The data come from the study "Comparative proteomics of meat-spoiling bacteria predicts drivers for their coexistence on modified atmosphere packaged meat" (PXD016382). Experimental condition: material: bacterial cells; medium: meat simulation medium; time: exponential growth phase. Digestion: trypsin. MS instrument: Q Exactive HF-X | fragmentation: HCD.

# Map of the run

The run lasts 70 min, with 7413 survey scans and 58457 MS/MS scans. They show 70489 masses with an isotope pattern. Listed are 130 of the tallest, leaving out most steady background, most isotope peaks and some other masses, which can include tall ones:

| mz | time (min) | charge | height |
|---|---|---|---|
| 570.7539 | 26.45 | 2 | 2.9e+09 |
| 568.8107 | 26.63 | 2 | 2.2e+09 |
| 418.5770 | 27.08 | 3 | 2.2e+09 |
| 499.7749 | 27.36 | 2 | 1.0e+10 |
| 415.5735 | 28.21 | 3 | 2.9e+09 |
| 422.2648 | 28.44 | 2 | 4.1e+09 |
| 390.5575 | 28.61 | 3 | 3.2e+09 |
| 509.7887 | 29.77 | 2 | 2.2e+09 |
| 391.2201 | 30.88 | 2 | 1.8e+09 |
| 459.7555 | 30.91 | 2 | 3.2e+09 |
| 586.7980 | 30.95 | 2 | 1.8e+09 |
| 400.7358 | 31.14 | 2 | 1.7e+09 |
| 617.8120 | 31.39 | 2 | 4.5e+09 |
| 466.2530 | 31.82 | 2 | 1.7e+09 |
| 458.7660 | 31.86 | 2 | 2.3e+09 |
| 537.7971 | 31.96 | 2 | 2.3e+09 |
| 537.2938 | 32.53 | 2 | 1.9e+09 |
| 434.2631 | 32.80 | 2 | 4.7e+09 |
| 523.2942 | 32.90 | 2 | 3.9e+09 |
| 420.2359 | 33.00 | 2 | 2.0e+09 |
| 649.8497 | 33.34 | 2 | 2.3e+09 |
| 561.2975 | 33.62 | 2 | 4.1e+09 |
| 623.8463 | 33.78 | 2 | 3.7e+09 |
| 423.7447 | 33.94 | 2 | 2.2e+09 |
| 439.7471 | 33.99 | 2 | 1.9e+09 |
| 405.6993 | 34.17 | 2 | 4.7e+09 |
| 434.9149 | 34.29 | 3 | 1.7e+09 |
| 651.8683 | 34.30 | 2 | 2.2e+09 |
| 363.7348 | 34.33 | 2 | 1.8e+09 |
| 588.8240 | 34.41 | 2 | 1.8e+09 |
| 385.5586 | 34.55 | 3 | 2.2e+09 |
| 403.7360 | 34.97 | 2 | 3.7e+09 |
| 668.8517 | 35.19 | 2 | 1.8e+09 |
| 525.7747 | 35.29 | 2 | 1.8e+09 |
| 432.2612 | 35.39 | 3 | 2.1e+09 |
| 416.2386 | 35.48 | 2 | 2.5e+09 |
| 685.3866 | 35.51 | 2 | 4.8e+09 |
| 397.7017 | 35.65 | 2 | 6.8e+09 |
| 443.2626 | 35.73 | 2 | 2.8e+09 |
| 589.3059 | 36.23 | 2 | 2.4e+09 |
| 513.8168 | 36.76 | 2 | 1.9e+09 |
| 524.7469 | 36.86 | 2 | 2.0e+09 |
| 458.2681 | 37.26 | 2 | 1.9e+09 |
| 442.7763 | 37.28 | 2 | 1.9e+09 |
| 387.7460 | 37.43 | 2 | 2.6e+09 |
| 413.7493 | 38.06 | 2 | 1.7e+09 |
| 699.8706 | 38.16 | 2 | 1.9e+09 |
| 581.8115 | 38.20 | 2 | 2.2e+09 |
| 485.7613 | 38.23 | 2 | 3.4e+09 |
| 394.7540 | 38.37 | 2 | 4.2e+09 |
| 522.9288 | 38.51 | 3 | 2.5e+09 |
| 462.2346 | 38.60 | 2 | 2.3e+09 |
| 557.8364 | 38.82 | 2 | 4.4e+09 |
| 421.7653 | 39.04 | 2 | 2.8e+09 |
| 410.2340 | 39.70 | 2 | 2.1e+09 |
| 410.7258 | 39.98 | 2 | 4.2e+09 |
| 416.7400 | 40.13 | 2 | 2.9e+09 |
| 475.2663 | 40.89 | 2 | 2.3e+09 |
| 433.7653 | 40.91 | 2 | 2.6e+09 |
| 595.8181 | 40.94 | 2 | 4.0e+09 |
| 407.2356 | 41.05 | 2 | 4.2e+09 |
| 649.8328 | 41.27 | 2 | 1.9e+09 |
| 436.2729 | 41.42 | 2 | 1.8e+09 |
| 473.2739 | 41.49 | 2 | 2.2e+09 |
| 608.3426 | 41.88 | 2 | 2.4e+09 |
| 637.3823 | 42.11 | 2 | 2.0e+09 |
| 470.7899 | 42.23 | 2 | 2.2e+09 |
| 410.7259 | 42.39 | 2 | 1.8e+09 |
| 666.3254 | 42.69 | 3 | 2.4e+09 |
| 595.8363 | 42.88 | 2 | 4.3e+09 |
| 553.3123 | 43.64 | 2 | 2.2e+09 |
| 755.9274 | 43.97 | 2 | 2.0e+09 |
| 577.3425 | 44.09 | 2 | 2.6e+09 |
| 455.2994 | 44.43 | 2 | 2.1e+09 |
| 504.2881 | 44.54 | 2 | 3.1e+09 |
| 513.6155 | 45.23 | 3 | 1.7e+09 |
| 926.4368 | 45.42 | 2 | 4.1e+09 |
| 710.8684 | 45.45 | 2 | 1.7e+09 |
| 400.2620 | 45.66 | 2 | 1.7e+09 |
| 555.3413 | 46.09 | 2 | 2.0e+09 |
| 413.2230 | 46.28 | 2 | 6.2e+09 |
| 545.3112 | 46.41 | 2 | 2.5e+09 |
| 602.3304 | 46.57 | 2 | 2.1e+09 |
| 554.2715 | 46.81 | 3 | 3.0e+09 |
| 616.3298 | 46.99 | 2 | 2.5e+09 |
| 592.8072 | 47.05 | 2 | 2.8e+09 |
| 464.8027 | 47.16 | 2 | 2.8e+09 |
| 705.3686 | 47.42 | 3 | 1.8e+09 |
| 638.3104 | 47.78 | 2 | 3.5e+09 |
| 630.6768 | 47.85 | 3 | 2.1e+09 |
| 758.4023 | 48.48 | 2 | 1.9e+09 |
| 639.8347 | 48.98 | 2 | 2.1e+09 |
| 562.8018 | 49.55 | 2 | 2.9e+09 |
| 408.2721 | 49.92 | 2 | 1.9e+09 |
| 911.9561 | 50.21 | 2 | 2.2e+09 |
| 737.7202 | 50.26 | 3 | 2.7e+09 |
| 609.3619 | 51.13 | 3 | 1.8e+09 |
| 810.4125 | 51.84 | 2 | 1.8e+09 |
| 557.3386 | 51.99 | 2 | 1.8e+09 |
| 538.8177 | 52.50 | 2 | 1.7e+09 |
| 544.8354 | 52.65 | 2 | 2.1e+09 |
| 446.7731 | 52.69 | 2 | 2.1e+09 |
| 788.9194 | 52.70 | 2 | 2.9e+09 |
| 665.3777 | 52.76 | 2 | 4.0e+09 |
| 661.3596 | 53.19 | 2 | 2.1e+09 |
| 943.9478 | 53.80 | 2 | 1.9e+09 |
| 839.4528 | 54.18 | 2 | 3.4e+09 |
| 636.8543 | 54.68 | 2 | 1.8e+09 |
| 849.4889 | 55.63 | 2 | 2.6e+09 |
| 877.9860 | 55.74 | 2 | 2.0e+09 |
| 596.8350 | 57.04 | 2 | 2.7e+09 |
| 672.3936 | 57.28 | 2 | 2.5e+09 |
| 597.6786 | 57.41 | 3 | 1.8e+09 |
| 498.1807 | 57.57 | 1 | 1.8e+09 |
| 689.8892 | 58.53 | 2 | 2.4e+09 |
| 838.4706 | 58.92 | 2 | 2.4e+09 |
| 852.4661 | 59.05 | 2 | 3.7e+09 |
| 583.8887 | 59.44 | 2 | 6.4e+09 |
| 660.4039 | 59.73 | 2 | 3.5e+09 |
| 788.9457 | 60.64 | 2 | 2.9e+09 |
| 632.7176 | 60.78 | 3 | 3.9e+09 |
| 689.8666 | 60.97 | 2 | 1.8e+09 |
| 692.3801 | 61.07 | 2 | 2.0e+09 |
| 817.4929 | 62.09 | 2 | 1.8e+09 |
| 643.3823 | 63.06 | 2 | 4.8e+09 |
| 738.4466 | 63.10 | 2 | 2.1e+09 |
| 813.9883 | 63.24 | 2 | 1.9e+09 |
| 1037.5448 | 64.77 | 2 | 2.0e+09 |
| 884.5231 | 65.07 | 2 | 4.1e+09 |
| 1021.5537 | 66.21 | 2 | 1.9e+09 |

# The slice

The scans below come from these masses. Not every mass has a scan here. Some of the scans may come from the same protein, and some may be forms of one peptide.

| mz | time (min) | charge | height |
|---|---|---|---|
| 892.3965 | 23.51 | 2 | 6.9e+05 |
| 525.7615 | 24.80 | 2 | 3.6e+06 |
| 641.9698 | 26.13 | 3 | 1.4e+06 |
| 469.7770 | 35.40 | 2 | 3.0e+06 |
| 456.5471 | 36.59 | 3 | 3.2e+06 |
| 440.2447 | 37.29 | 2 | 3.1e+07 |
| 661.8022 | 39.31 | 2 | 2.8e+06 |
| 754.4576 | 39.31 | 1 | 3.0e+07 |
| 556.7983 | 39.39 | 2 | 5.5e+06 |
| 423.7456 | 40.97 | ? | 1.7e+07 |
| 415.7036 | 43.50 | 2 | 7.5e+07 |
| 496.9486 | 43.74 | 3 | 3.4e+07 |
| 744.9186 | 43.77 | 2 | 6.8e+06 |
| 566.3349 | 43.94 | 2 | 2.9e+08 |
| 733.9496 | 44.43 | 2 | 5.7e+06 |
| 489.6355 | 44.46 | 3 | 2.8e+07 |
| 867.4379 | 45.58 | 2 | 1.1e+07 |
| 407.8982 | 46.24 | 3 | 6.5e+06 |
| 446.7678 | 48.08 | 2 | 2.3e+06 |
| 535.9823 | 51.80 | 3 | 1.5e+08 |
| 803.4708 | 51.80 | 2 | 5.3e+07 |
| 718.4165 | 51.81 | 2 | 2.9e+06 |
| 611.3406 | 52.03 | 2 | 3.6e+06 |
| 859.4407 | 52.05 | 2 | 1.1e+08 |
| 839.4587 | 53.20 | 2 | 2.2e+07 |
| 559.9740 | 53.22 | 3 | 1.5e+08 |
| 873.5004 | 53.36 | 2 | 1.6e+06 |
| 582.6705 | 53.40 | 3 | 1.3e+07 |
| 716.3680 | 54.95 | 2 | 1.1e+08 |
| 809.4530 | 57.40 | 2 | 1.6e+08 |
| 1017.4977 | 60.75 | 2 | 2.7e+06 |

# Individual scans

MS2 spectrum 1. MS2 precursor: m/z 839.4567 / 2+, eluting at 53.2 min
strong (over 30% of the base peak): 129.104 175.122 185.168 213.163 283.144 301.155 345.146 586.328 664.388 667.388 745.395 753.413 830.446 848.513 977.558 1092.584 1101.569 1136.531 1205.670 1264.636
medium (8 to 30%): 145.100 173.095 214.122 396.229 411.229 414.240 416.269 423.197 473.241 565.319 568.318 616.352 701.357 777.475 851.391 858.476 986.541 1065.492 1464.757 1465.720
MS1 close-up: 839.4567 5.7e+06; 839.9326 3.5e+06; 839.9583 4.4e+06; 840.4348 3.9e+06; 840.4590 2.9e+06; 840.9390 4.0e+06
Sequences that fit:
* TAGDKLDEAIVNYIR (0.99)
Peak annotations:
y9: 1092.58
y10: 1205.67
internal-IV-CO: 185.17
y8: 977.56
y13++: 753.41
precursor-H2O++: 830.45
b6: 586.33
internal-IV: 213.16
y5: 664.39
y11++: 667.39
y7: 848.51
y1: 175.12
b4: 345.15
y4: 565.32
y6: 777.48
b7: 701.36
b5: 473.24
b2: 173.10
b6-H2O: 568.32
a2: 145.10
Further peaks fit a co-eluting peptide: VNSLYDQLEAEAVAR [z=2] - b2 214.12, b3 301.16, b4 414.24, y4 416.27, y6 616.35, y7 745.40, y8 858.48, y9 986.54, y10 1101.57, y11 1264.64, y13 1464.76

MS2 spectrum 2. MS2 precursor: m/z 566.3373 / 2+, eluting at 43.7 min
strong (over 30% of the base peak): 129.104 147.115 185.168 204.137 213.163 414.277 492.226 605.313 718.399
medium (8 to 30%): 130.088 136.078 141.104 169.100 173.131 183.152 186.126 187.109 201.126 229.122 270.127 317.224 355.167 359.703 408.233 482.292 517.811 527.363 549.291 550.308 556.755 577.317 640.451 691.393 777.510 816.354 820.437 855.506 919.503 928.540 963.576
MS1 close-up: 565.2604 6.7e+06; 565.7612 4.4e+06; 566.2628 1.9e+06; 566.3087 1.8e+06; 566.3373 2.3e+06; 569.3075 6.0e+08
Sequences that fit:
* PAGEHIIPIGK (0.99)
Peak annotations:
y4: 414.28
y2: 204.14
b7: 718.40
b6: 605.31
y1-H2O: 129.10
b5: 492.23
y1: 147.12
a2: 141.10
y10++: 517.81
b2: 169.10
y1-NH3: 130.09
y9++: 482.29
y5: 527.36
y2-H2O: 186.13
b4: 355.17
b9: 928.54
a6: 577.32
b7++: 359.70
y7: 777.51
y9: 963.58
y2-NH3: 187.11
y3: 317.22
b8++: 408.23
y6: 640.45

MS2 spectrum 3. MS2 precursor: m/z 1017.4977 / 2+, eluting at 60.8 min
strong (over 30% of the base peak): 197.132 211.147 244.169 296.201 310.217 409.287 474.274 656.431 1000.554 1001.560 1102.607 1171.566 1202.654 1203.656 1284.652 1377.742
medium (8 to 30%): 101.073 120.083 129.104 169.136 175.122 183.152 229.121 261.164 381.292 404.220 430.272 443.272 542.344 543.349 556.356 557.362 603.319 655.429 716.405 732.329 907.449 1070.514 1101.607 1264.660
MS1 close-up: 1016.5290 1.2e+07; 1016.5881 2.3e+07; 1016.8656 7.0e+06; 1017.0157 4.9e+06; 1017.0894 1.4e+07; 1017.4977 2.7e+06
Sequences that fit:
* EGTDFTVITYGLC[+57.0215]VEMAK (0.60)
Peak annotations:
y10: 1171.57
y11: 1284.65
y8: 907.45
y9: 1070.51
F immonium: 120.08
b7-H2O: 732.33

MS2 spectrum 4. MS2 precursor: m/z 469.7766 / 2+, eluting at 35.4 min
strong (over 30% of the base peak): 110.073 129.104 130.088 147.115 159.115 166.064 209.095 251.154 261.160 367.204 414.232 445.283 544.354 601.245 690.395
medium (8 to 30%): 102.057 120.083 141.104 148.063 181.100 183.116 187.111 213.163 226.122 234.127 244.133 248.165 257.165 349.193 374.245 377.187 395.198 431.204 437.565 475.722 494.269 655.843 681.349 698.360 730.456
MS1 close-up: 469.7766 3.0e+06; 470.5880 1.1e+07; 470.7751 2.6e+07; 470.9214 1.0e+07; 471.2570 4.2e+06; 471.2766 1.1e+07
Sequences that fit:
* [-18.0106]-EPSVVAINK (0.70)
Peak annotations:
y1-H2O: 129.10
y5: 544.35
y1: 147.12
y2: 261.16
y4: 445.28
b2: 209.10
y1-NH3: 130.09
a4: 367.20
b4: 395.20
a2: 181.10
y3: 374.25
y7: 730.46
b4-H2O: 377.19
y2-NH3: 244.13
b5: 494.27
E immonium: 102.06

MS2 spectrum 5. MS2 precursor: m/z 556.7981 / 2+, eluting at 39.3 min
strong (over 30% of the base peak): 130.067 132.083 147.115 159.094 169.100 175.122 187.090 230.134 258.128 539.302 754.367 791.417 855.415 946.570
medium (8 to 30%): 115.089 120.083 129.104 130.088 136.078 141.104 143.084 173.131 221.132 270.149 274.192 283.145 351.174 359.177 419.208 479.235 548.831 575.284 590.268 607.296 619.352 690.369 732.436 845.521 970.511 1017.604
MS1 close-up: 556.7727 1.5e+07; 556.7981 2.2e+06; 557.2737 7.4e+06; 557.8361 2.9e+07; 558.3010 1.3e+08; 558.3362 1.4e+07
Sequences that fit:
* AASNQAYFIK (0.60)
Peak annotations:
y1: 147.12
a2: 115.09
F immonium: 120.08
y1-NH3: 130.09
b2: 143.08
Y immonium: 136.08
y8: 970.51

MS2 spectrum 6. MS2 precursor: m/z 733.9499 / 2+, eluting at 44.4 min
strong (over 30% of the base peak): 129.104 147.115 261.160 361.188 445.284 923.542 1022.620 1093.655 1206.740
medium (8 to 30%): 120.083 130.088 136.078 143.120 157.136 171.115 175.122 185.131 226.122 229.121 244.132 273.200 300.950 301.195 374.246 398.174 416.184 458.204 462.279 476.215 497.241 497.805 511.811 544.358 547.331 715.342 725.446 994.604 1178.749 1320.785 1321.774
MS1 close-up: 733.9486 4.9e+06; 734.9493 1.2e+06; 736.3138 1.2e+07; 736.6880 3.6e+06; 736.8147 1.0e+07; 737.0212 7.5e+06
Sequences that fit:
* GIALREPSVVAINK (0.90)
Peak annotations:
y2: 261.16
b11: 1093.66
b12: 1206.74
y1-H2O: 129.10
y1: 147.12
b10: 1022.62
b9: 923.54
y4: 445.28
y3: 374.25
b10++: 511.81
b11++: 547.33
y2-NH3: 244.13
a12: 1178.75
b2: 171.12
b13: 1320.79
a2: 143.12
internal-IA: 185.13
y5: 544.36
y1-NH3: 130.09
internal-IA-CO: 157.14
b9++: 462.28

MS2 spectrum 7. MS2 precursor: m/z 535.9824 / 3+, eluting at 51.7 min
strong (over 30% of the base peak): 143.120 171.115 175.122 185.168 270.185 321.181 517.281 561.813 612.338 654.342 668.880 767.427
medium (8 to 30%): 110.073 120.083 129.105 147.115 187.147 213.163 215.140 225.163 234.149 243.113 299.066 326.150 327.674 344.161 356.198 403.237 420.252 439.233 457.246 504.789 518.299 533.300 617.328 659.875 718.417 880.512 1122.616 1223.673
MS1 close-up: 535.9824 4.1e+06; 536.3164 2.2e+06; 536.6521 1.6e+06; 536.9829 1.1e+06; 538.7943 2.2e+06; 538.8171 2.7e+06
Sequences that fit:
* GIVLTGGGALLHNIDR (0.99)
Peak annotations:
y12++: 612.34
a2: 143.12
b2: 171.12
y5: 654.34
y11++: 561.81
b3: 270.19
y6: 767.43
y4: 517.28
internal-IV-CO: 185.17
y13++: 668.88
y1: 175.12
y7: 880.51
y10++: 533.30
internal-IV: 213.16
y11: 1122.62
internal-LT-CO: 187.15
internal-GGGA: 243.11
internal-LT: 215.14
y13-H2O++: 659.88
H immonium: 110.07
y14++: 718.42
y12: 1223.67
y5++: 327.67
y9++: 504.79
y3: 403.24

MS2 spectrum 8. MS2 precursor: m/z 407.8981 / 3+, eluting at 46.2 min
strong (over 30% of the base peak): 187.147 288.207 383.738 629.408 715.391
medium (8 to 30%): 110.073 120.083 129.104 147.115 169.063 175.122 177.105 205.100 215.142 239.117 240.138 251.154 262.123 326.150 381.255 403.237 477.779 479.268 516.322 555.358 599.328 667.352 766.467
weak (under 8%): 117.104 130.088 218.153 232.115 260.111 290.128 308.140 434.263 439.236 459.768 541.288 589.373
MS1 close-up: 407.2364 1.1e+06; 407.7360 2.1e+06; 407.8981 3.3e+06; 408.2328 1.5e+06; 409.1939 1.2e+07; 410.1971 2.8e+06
Sequences that fit:
* [-18.0106]-EGVSTHLLDLR (0.70)
Peak annotations:
y2: 288.21
y5: 629.41
y6++: 383.74
H immonium: 110.07
y8++: 477.78
a3: 240.14
y4: 516.32
internal-STH: 326.15
b2: 169.06
y3: 403.24
internal-HLLD: 479.27
y1: 175.12
internal-TH: 239.12
y6: 766.47
internal-HL: 251.15
y7++: 434.26
internal-STHL: 439.24
internal-STH-H2O: 308.14

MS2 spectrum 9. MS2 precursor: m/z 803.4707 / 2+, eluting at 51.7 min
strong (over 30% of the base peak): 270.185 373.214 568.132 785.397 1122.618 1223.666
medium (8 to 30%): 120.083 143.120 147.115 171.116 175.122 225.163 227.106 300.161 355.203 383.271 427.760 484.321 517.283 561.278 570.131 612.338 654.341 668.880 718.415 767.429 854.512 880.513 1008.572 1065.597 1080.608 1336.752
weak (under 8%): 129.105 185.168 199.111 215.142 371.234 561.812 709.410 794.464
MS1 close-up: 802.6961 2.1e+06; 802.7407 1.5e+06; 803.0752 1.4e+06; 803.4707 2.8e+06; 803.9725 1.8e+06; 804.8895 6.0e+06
The same neutral mass as scan 7, at another charge and at about the same time. Shared peaks include that scan's y6, y7, y11, y11++, y12, y12++, y13++ and y14++.
Sequences that fit:
* GIVLTGGGALLHNIDR (0.99)
Peak annotations:
b3: 270.19
y12: 1223.67
y11: 1122.62
b2: 171.12
y13++: 668.88
y5: 654.34
y12++: 612.34
y13: 1336.75
y10: 1065.60
y6: 767.43
y1: 175.12
y4: 517.28
y14++: 718.42
y9: 1008.57
a2: 143.12
y7: 880.51
b4: 383.27
b5: 484.32
precursor-H2O++: 794.46
y11++: 561.81
internal-VLTG: 371.23
y14-H2O++: 709.41
internal-LT: 215.14

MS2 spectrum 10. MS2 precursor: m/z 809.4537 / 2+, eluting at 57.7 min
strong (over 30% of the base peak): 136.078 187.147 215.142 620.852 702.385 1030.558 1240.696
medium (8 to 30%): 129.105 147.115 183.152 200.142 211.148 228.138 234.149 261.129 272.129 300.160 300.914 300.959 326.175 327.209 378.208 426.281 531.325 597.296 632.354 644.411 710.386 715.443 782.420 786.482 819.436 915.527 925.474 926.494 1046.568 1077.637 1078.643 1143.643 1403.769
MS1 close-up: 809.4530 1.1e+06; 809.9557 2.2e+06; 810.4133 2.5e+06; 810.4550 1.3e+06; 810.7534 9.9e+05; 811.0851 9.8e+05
Sequences that fit:
* TIYPLDEAAIIEAAK (0.99)
Peak annotations:
b2: 215.14
a2: 187.15
Y immonium: 136.08
y12: 1240.70
y12++: 620.85
y13++: 702.39
y10: 1030.56
internal-PL-CO: 183.15
y11: 1143.64
y1-H2O: 129.11
internal-PL: 211.15
y9: 915.53
internal-PLD: 326.18
y13: 1403.77
y7: 715.44
y1: 147.12
y8: 786.48
y5: 531.33
internal-EAA: 272.13
b3: 378.21
internal-PLDEAA: 597.30
y2-H2O: 200.14
internal-YP: 261.13
y6: 644.41

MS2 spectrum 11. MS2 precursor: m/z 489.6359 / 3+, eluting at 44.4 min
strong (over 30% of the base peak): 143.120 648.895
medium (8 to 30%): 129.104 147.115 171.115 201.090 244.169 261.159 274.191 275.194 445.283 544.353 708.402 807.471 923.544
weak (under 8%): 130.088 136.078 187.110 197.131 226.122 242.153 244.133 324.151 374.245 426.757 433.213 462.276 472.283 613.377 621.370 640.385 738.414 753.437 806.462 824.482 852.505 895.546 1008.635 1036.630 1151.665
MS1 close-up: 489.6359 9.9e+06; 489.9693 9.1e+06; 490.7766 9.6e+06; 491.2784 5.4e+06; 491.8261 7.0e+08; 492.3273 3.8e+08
The same neutral mass as scan 6, in a different charge state and at about the same time. Shared peaks include scan 6's b2, b9, b9++, y1, y2, y3, y4 and y5.
Sequences that fit:
* GIALREPSVVAINK (0.99)
Peak annotations:
a2: 143.12
y12++: 648.90
b2: 171.12
y2: 261.16
y1-H2O: 129.10
b9: 923.54
y4: 445.28
y1: 147.12
y5: 544.35
y11++: 613.38
y3: 374.25
y2-NH3: 244.13
b8: 824.48
b6: 640.39
internal-SV: 187.11
y1-NH3: 130.09
b3: 242.15
a9: 895.55
b8-H2O: 806.46
b9++: 462.28

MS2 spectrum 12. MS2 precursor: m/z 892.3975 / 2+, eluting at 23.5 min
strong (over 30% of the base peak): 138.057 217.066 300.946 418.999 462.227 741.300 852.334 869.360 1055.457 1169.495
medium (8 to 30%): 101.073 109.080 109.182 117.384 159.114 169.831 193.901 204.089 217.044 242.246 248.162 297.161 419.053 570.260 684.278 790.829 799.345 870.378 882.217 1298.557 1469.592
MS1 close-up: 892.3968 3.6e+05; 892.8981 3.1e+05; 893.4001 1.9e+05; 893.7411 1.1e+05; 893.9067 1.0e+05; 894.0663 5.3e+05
Sequences that fit:
* VSQGNENSVQGC[+57.0215]EM[+15.9949]TK (0.99)
Peak annotations:
y6: 741.30
y7: 869.36
y10: 1169.50
y9: 1055.46
y7-NH3: 852.33
Q immonium: 101.07
y11: 1298.56
y5: 684.28
y14-NH3++: 790.83
y13: 1469.59
y14++: 799.35
a2: 159.11
y2: 248.16
b3-H2O: 297.16

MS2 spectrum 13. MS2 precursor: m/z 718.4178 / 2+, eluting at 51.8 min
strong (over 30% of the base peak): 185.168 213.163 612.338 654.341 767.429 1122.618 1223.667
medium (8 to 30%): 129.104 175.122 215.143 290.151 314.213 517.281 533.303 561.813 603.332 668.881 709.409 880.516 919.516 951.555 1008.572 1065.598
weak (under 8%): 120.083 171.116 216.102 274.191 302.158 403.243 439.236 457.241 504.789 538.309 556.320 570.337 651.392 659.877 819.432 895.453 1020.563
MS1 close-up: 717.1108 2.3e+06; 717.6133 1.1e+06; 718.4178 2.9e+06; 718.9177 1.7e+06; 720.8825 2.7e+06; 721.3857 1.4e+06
Relative to scan 7, this peptide measures about 170.10 Da lighter. The two peak together, so the shorter may have broken off the longer in the ion source. Shared peaks include scan 7's y7, y9++, y10++, y11, y11++, y12, y12++ and y13++.
Sequences that fit:
* VLTGGGALLHNIDR (0.99)
Peak annotations:
y12++: 612.34
a2: 185.17
y12: 1223.67
b2: 213.16
y5: 654.34
y11: 1122.62
y6: 767.43
y1: 175.12
y11++: 561.81
y7: 880.52
y4: 517.28
y13++: 668.88
precursor-H2O++: 709.41
y10: 1065.60
y9: 1008.57
y12-H2O++: 603.33
y10++: 533.30
y2: 290.15
b3: 314.21
internal-LT: 215.14
y8: 951.56
y13-H2O++: 659.88
b7: 556.32
internal-TGG: 216.10
b8-H2O: 651.39
y9++: 504.79
b7-H2O: 538.31

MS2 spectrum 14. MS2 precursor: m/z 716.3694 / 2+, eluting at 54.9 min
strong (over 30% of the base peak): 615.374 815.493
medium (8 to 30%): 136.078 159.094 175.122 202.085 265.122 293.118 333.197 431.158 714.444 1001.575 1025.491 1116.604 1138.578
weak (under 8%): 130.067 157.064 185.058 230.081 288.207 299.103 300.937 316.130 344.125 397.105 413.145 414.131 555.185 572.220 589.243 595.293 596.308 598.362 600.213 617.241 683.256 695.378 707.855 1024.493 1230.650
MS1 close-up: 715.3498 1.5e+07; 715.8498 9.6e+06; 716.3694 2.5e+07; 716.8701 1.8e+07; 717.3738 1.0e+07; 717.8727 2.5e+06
Sequences that fit:
* SNNDWTVPMVIR (0.99)
Peak annotations:
y5: 615.37
y7: 815.49
b2: 202.09
y6: 714.44
y8: 1001.58
b4: 431.16
y9: 1116.60
W immonium: 159.09
y1: 175.12
b4-NH3: 414.13
y2: 288.21
y10: 1230.65
b3-NH3: 299.10
a5: 589.24
b3: 316.13
precursor-NH3++: 707.86
b5: 617.24
b2-NH3: 185.06
internal-ND: 230.08
b5-NH3: 600.21
internal-NND: 344.13
b4-H2O: 413.15

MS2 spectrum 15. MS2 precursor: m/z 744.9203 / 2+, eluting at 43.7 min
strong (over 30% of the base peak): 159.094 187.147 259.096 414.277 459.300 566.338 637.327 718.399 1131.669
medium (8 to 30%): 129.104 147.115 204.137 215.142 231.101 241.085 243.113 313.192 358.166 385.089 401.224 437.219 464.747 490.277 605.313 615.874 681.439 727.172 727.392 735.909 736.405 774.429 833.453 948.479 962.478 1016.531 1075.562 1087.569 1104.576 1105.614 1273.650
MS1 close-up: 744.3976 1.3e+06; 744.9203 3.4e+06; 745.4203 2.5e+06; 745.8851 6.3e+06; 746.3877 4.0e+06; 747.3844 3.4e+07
Relative to scan 2, the neutral mass is about 357.17 Da heavier. The peaks in common include scan 2's y1, y2 and y4. Shifted by that mass: scan 2's b6 to 962.48 (b9 here), b7 to 1075.56 (b10 here).
Sequences that fit:
* EEVPAGEHIIPIGK (0.90)
Peak annotations:
y11++: 566.34
b2: 259.10
y4: 414.28
y11: 1131.67
y2: 204.14
b10: 1075.56
y1: 147.12
y1-H2O: 129.10
precursor-NH3++: 736.41
b3: 358.17
y12++: 615.87
precursor-H2O++: 735.91
a2: 231.10
b9: 962.48
b2-H2O: 241.09
internal-PAGEHI: 605.31
internal-GEHI: 437.22
Further peaks fit a co-eluting peptide: TLWANQWEPSKK [z=2] - b2 215.14, b3 401.22, y4 459.30, y6 774.43, y8 1016.53, y9 1087.57, y10 1273.65

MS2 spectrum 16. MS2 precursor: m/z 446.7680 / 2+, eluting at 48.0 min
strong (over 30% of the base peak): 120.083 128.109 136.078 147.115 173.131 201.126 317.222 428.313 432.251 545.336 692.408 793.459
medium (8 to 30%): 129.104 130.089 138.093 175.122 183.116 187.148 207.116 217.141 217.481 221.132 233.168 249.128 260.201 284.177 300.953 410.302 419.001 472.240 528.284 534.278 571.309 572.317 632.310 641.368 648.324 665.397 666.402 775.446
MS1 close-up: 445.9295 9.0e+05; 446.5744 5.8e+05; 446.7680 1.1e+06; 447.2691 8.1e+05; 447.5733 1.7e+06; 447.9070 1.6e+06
Sequences that fit:
* VTFLN[+0.9840]GLK (0.99)
Peak annotations:
y6: 692.41
a2: 173.13
y4: 432.25
F immonium: 120.08
b2: 201.13
y7: 793.46
y5: 545.34
y3: 317.22
y1: 147.12
y1-H2O: 129.10
internal-TF-CO: 221.13
y2: 260.20
b2-H2O: 183.12
y1-NH3: 130.09
y7-H2O: 775.45
internal-TF: 249.13

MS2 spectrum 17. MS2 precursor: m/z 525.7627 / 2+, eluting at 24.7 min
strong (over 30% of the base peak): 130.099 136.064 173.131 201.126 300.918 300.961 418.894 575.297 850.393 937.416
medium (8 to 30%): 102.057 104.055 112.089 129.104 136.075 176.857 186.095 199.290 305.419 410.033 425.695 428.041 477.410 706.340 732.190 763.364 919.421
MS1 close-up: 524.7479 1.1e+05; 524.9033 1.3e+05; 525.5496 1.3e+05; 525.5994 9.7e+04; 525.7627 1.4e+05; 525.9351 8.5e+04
Sequences that fit:
* LSSGMNQTGR (0.99)
Peak annotations:
y8: 850.39
y5: 575.30
a2: 173.13
b2: 201.13
y7: 763.36
R-NH3 immonium: 112.09
y6: 706.34
y9-H2O: 919.42
M immonium: 104.06

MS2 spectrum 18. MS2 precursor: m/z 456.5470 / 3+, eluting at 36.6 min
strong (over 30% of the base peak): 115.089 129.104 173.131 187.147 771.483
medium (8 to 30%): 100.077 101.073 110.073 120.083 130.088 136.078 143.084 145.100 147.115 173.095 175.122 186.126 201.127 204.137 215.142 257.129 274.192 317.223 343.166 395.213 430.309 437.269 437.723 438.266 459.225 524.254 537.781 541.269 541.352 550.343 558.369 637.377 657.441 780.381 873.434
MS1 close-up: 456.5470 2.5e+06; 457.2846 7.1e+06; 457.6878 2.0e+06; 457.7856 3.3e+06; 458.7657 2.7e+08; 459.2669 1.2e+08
Sequences that fit:
* ATDYHWTTNMK (0.90)
Peak annotations:
Y immonium: 136.08
y1: 147.12
H immonium: 110.07
a2: 145.10
y6: 780.38
y7++: 459.23
y1-NH3: 130.09
b2: 173.10

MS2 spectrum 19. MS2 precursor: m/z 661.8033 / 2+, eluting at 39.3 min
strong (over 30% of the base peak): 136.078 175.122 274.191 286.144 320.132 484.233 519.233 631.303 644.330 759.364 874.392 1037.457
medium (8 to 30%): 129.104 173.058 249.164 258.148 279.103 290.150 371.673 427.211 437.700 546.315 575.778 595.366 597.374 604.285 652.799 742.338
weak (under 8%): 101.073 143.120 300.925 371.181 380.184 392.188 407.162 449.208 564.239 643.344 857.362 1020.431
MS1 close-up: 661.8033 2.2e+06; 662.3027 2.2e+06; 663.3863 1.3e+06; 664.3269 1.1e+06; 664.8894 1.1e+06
Sequences that fit:
* DGLYDQFGHDR (0.99)
Peak annotations:
y7: 874.39
b3: 286.14
y8: 1037.46
y4: 484.23
Y immonium: 136.08
y5: 631.30
y1: 175.12
y6: 759.36
y8++: 519.23
a3: 258.15
y6-NH3: 742.34
y2: 290.15
b2: 173.06
y10++: 604.29
y3: 427.21
y7++: 437.70
y6-NH3++: 371.67
y9++: 575.78
precursor-H2O++: 652.80
internal-YD: 279.10
y7-NH3: 857.36
b4: 449.21
internal-YDQ: 407.16
internal-LYD: 392.19
y6-H2O++: 371.18
Q immonium: 101.07
b5: 564.24
y8-NH3: 1020.43
y6++: 380.18

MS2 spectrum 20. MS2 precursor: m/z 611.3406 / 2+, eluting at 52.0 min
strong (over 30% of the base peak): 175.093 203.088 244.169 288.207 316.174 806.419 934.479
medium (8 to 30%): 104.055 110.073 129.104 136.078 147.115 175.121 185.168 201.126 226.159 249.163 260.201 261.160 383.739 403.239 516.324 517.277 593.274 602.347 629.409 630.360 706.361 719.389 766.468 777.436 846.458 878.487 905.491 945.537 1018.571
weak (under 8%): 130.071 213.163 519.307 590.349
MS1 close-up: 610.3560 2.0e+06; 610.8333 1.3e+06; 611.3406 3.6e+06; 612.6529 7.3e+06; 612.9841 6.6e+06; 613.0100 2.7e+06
Sequences that fit:
* [-18.0106]-EGVSTHLLDLR (0.65)
Peak annotations:
y2: 288.21
b9: 934.48
H immonium: 110.07
y5: 629.41
y6: 766.47
b6: 593.27
y4: 516.32
y1: 175.12
b7: 706.36
y6++: 383.74
y3: 403.24

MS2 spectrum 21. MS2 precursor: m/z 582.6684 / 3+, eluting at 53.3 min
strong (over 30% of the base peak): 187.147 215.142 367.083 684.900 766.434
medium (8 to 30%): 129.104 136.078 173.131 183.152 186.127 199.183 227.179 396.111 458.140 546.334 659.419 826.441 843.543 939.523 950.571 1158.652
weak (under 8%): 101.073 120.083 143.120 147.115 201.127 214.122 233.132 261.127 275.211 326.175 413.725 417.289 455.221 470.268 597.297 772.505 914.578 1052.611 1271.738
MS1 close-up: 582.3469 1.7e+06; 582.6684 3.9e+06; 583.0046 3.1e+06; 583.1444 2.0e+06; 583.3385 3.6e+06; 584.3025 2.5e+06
Relative to scan 10, this peptide measures about 128.09 Da heavier. Shared peaks include scan 10's b2 and y1. Moved by the same mass: that scan's y5 to 659.42 (y6 here), y6 to 772.51 (y7 here), y7 to 843.54 (y8 here), y8 to 914.58 (y9 here), y10 to 1158.65 (y11 here).
Sequences that fit:
* TIYPLDEAAIIEAAKK (0.99)
Peak annotations:
a2: 187.15
y13++: 684.90
y14++: 766.43
b2: 215.14
Y immonium: 136.08
internal-II-CO: 199.18
y11: 1158.65
y1-H2O: 129.10
y6: 659.42
internal-II: 227.18
y8: 843.54
y5: 546.33
internal-PLD: 326.18
y7: 772.51
y1: 147.12
internal-YP: 261.13
y12: 1271.74
y4: 417.29
y9: 914.58
internal-PLDEAA: 597.30
internal-PLDE: 455.22
internal-YP-CO: 233.13
y2: 275.21

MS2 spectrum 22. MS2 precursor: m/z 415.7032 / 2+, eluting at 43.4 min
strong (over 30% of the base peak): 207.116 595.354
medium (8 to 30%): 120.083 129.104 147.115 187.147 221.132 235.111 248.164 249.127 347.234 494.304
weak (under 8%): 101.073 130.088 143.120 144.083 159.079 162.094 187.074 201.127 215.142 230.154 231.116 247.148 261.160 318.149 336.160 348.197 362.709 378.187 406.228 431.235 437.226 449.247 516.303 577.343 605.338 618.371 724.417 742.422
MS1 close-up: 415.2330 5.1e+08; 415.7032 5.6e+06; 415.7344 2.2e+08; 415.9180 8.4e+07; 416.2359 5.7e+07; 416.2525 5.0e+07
Sequences that fit:
* MFNFGSK (0.60)
Peak annotations:
F immonium: 120.08
y1: 147.12
y1-NH3: 130.09

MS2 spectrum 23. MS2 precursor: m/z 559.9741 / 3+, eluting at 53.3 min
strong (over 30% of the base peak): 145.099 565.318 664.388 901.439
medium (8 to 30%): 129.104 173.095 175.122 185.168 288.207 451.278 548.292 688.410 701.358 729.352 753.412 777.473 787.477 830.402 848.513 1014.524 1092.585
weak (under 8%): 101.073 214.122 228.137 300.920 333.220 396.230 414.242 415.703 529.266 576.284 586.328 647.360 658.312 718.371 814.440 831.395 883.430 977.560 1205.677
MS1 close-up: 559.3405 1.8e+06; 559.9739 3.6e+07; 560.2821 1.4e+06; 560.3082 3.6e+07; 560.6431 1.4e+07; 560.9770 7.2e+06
The same neutral mass as scan 1, at another charge and at about the same time. Shared peaks include that scan's y4, y5, y6, y7, y8, y9, y10 and y13++.
Sequences that fit:
* TAGDKLDEAIVNYIR (0.99)
Peak annotations:
y5: 664.39
y4: 565.32
a2: 145.10
b9: 901.44
b2: 173.10
y6: 777.47
b7: 701.36
y3: 451.28
y1: 175.12
b8: 830.40
b10: 1014.52
y9: 1092.59
y13++: 753.41
y4-NH3: 548.29
y7: 848.51
y2: 288.21
b9-H2O: 883.43
internal-GDKL: 414.24
internal-VN: 214.12
b6: 586.33
y8: 977.56
b8++: 415.70
y5-NH3: 647.36
y10: 1205.68

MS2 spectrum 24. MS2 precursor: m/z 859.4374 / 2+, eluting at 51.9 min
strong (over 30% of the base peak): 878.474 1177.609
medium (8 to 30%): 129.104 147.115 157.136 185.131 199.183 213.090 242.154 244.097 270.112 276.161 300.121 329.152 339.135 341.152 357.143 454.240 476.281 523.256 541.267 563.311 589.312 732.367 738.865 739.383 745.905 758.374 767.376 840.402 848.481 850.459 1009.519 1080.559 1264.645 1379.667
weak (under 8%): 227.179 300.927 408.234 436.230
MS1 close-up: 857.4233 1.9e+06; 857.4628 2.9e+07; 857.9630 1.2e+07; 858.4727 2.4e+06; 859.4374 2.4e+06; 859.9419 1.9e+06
Sequences that fit:
* LAGPDSPAMPFASSIEK (0.99)
Peak annotations:
y11: 1177.61
y8: 878.47
internal-GPD: 270.11
y15++: 767.38
y9: 1009.52
internal-GPDS: 357.14
y12: 1264.65
y14++: 738.87
b6-H2O: 523.26
y1: 147.12
internal-PD: 213.09
internal-PDS: 300.12
b2: 185.13
y10: 1080.56
y5: 563.31
y1-H2O: 129.10
y2: 276.16
b5: 454.24
a2: 157.14
y11++: 589.31
internal-AGPD: 341.15
y15-H2O++: 758.37
b3: 242.15
b9: 840.40
y4: 476.28
y13: 1379.67
b6: 541.27
b5-H2O: 436.23

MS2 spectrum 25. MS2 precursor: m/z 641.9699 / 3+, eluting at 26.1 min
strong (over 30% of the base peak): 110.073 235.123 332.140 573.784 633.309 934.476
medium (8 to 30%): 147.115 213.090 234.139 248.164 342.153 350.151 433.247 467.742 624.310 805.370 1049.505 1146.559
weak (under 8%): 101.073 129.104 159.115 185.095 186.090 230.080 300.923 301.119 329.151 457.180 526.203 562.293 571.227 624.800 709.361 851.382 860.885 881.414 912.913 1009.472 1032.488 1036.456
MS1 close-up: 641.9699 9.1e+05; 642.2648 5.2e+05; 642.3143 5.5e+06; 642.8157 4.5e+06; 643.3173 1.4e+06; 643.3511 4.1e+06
Sequences that fit:
* VSQGNENSVQGC[+57.0215]EMTKR (0.90)
Peak annotations:
y14++: 805.37
y7: 881.41
y8: 1009.47
y16++: 912.91
a2: 159.12
y15-NH3++: 860.89

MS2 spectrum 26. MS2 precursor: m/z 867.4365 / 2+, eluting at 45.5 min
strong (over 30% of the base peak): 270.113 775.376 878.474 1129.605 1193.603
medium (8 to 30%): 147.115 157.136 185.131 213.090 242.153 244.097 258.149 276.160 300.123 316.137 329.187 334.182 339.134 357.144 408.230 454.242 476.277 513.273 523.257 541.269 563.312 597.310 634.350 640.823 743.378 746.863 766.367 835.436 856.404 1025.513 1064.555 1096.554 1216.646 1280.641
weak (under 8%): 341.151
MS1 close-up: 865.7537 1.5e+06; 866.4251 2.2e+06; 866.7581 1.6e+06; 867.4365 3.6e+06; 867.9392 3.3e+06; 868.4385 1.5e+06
Relative to scan 24, the neutral mass is about 16.00 Da heavier. Shared peaks include that scan's b2, b3, b6, y1, y2, y4, y5 and y8. Moved by the same mass, divided by the ion's charge: scan 24's b9 to 856.40, y9 to 1025.51, y10 to 1096.55, y11 to 1193.60, y11++ to 597.31.
Sequences that fit:
* LAGPDSPAM[+15.9949]PFASSIEK (0.99)
Peak annotations:
y8: 878.47
y11: 1193.60
y15++: 775.38
y11-CH4SO: 1129.61
internal-GPD: 270.11
y14++: 746.86
y11++: 597.31
internal-GPDS: 357.14
y5: 563.31
y1: 147.12
y12: 1280.64
y6: 634.35
y9: 1025.51
y2: 276.16
y4: 476.28
b6-H2O: 523.26
y12++: 640.82
internal-PD: 213.09
y15-H2O++: 766.37
internal-PDS: 300.12
y15-CH4SO++: 743.38
internal-PAM[+15.9949]: 316.14
a2: 157.14
b2: 185.13
b9: 856.40
y2-H2O: 258.15
precursor-CH4SO++: 835.44
a6: 513.27
y10: 1096.55
b3: 242.15
y12-CH4SO: 1216.65
b6: 541.27
internal-AGPD: 341.15

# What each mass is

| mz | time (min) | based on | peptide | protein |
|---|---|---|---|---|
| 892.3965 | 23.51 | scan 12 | VSQGNENSVQGC[+57.0215]EM[+15.9949]TK | Putative exopolyphosphatase, Ppx (A0A1D2K261) |
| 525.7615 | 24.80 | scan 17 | LSSGMNQTGR | Putative exopolyphosphatase, Ppx (A0A1D2K261) |
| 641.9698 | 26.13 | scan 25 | VSQGNENSVQGC[+57.0215]EMTKR | Putative exopolyphosphatase, Ppx (A0A1D2K261) |
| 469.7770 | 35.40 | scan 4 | [-18.0106]-EPSVVAINK (uncertain) | mreB, if the peptide is right |
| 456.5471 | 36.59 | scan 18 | ATDYHWTTNMK | Putative exopolyphosphatase, Ppx (A0A1D2K261) |
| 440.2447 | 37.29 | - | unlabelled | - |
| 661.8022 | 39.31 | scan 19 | DGLYDQFGHDR | Alpha-ketoacid dehydrogenase subunit beta (A0A1D2K762) |
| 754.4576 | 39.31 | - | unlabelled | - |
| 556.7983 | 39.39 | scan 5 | AASNQAYFIK (uncertain) | Putative exopolyphosphatase, Ppx (A0A1D2K261), if the peptide is right |
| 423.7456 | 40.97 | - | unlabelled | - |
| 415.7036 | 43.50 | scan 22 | MFNFGSK (uncertain) | mreB, if the peptide is right |
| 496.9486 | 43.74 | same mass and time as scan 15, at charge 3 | EEVPAGEHIIPIGK | Alpha-ketoacid dehydrogenase subunit beta (A0A1D2K762) |
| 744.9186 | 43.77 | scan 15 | EEVPAGEHIIPIGK | Alpha-ketoacid dehydrogenase subunit beta (A0A1D2K762) |
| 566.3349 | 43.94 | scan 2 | PAGEHIIPIGK | Alpha-ketoacid dehydrogenase subunit beta (A0A1D2K762) |
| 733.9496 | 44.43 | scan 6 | GIALREPSVVAINK | mreB |
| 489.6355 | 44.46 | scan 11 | GIALREPSVVAINK | mreB |
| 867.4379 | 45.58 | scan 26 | LAGPDSPAM[+15.9949]PFASSIEK | Alpha-ketoacid dehydrogenase subunit beta (A0A1D2K762) |
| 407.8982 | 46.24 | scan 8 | [-18.0106]-EGVSTHLLDLR (uncertain) | Alpha-ketoacid dehydrogenase subunit beta (A0A1D2K762), if the peptide is right |
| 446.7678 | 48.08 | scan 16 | VTFLN[+0.9840]GLK | Putative exopolyphosphatase, Ppx (A0A1D2K261) |
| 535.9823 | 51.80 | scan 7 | GIVLTGGGALLHNIDR | mreB |
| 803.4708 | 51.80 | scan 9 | GIVLTGGGALLHNIDR | mreB |
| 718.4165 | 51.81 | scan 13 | VLTGGGALLHNIDR | mreB |
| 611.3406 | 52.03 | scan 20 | [-18.0106]-EGVSTHLLDLR (uncertain) | Alpha-ketoacid dehydrogenase subunit beta (A0A1D2K762), if the peptide is right |
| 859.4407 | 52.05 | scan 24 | LAGPDSPAMPFASSIEK | Alpha-ketoacid dehydrogenase subunit beta (A0A1D2K762) |
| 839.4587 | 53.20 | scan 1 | TAGDKLDEAIVNYIR | mreB |
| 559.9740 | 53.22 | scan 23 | TAGDKLDEAIVNYIR | mreB |
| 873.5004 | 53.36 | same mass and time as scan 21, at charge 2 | TIYPLDEAAIIEAAKK | Alpha-ketoacid dehydrogenase subunit beta (A0A1D2K762) |
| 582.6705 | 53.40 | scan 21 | TIYPLDEAAIIEAAKK | Alpha-ketoacid dehydrogenase subunit beta (A0A1D2K762) |
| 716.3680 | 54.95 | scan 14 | SNNDWTVPMVIR | Alpha-ketoacid dehydrogenase subunit beta (A0A1D2K762) |
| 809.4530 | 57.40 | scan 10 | TIYPLDEAAIIEAAK | Alpha-ketoacid dehydrogenase subunit beta (A0A1D2K762) |
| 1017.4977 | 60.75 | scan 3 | EGTDFTVITYGLC[+57.0215]VEMAK (uncertain) | Alpha-ketoacid dehydrogenase subunit beta (A0A1D2K762), if the peptide is right |

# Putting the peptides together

- Scans 1, 6, 7, 9, 11, 13 and 23: 4 peptides of Cell shape-determining protein MreB (mreB, A0A1D2KDI7). These scans cover residues 26-39, 180-194 and 282-297 of its 338 residues. Scans 4 and 22 may belong here too.
- Scans 2, 10, 14, 15, 19, 21, 24 and 26: 7 peptides of Alpha-ketoacid dehydrogenase subunit beta (CNY62_01965, A0A1D2K762). These scans cover residues 42-52, 105-116, 182-195, 238-253 and 292-308 of its 327 residues. Scans 3, 8 and 20 may belong here too.
- Scans 12, 16, 17, 18 and 25: 5 peptides of Putative exopolyphosphatase, Ppx (BTBSAS_90033, A0A1D2K261). These scans cover residues 39-48, 170-180, 194-201 and 218-234 of its 303 residues. Scan 5 may belong here too.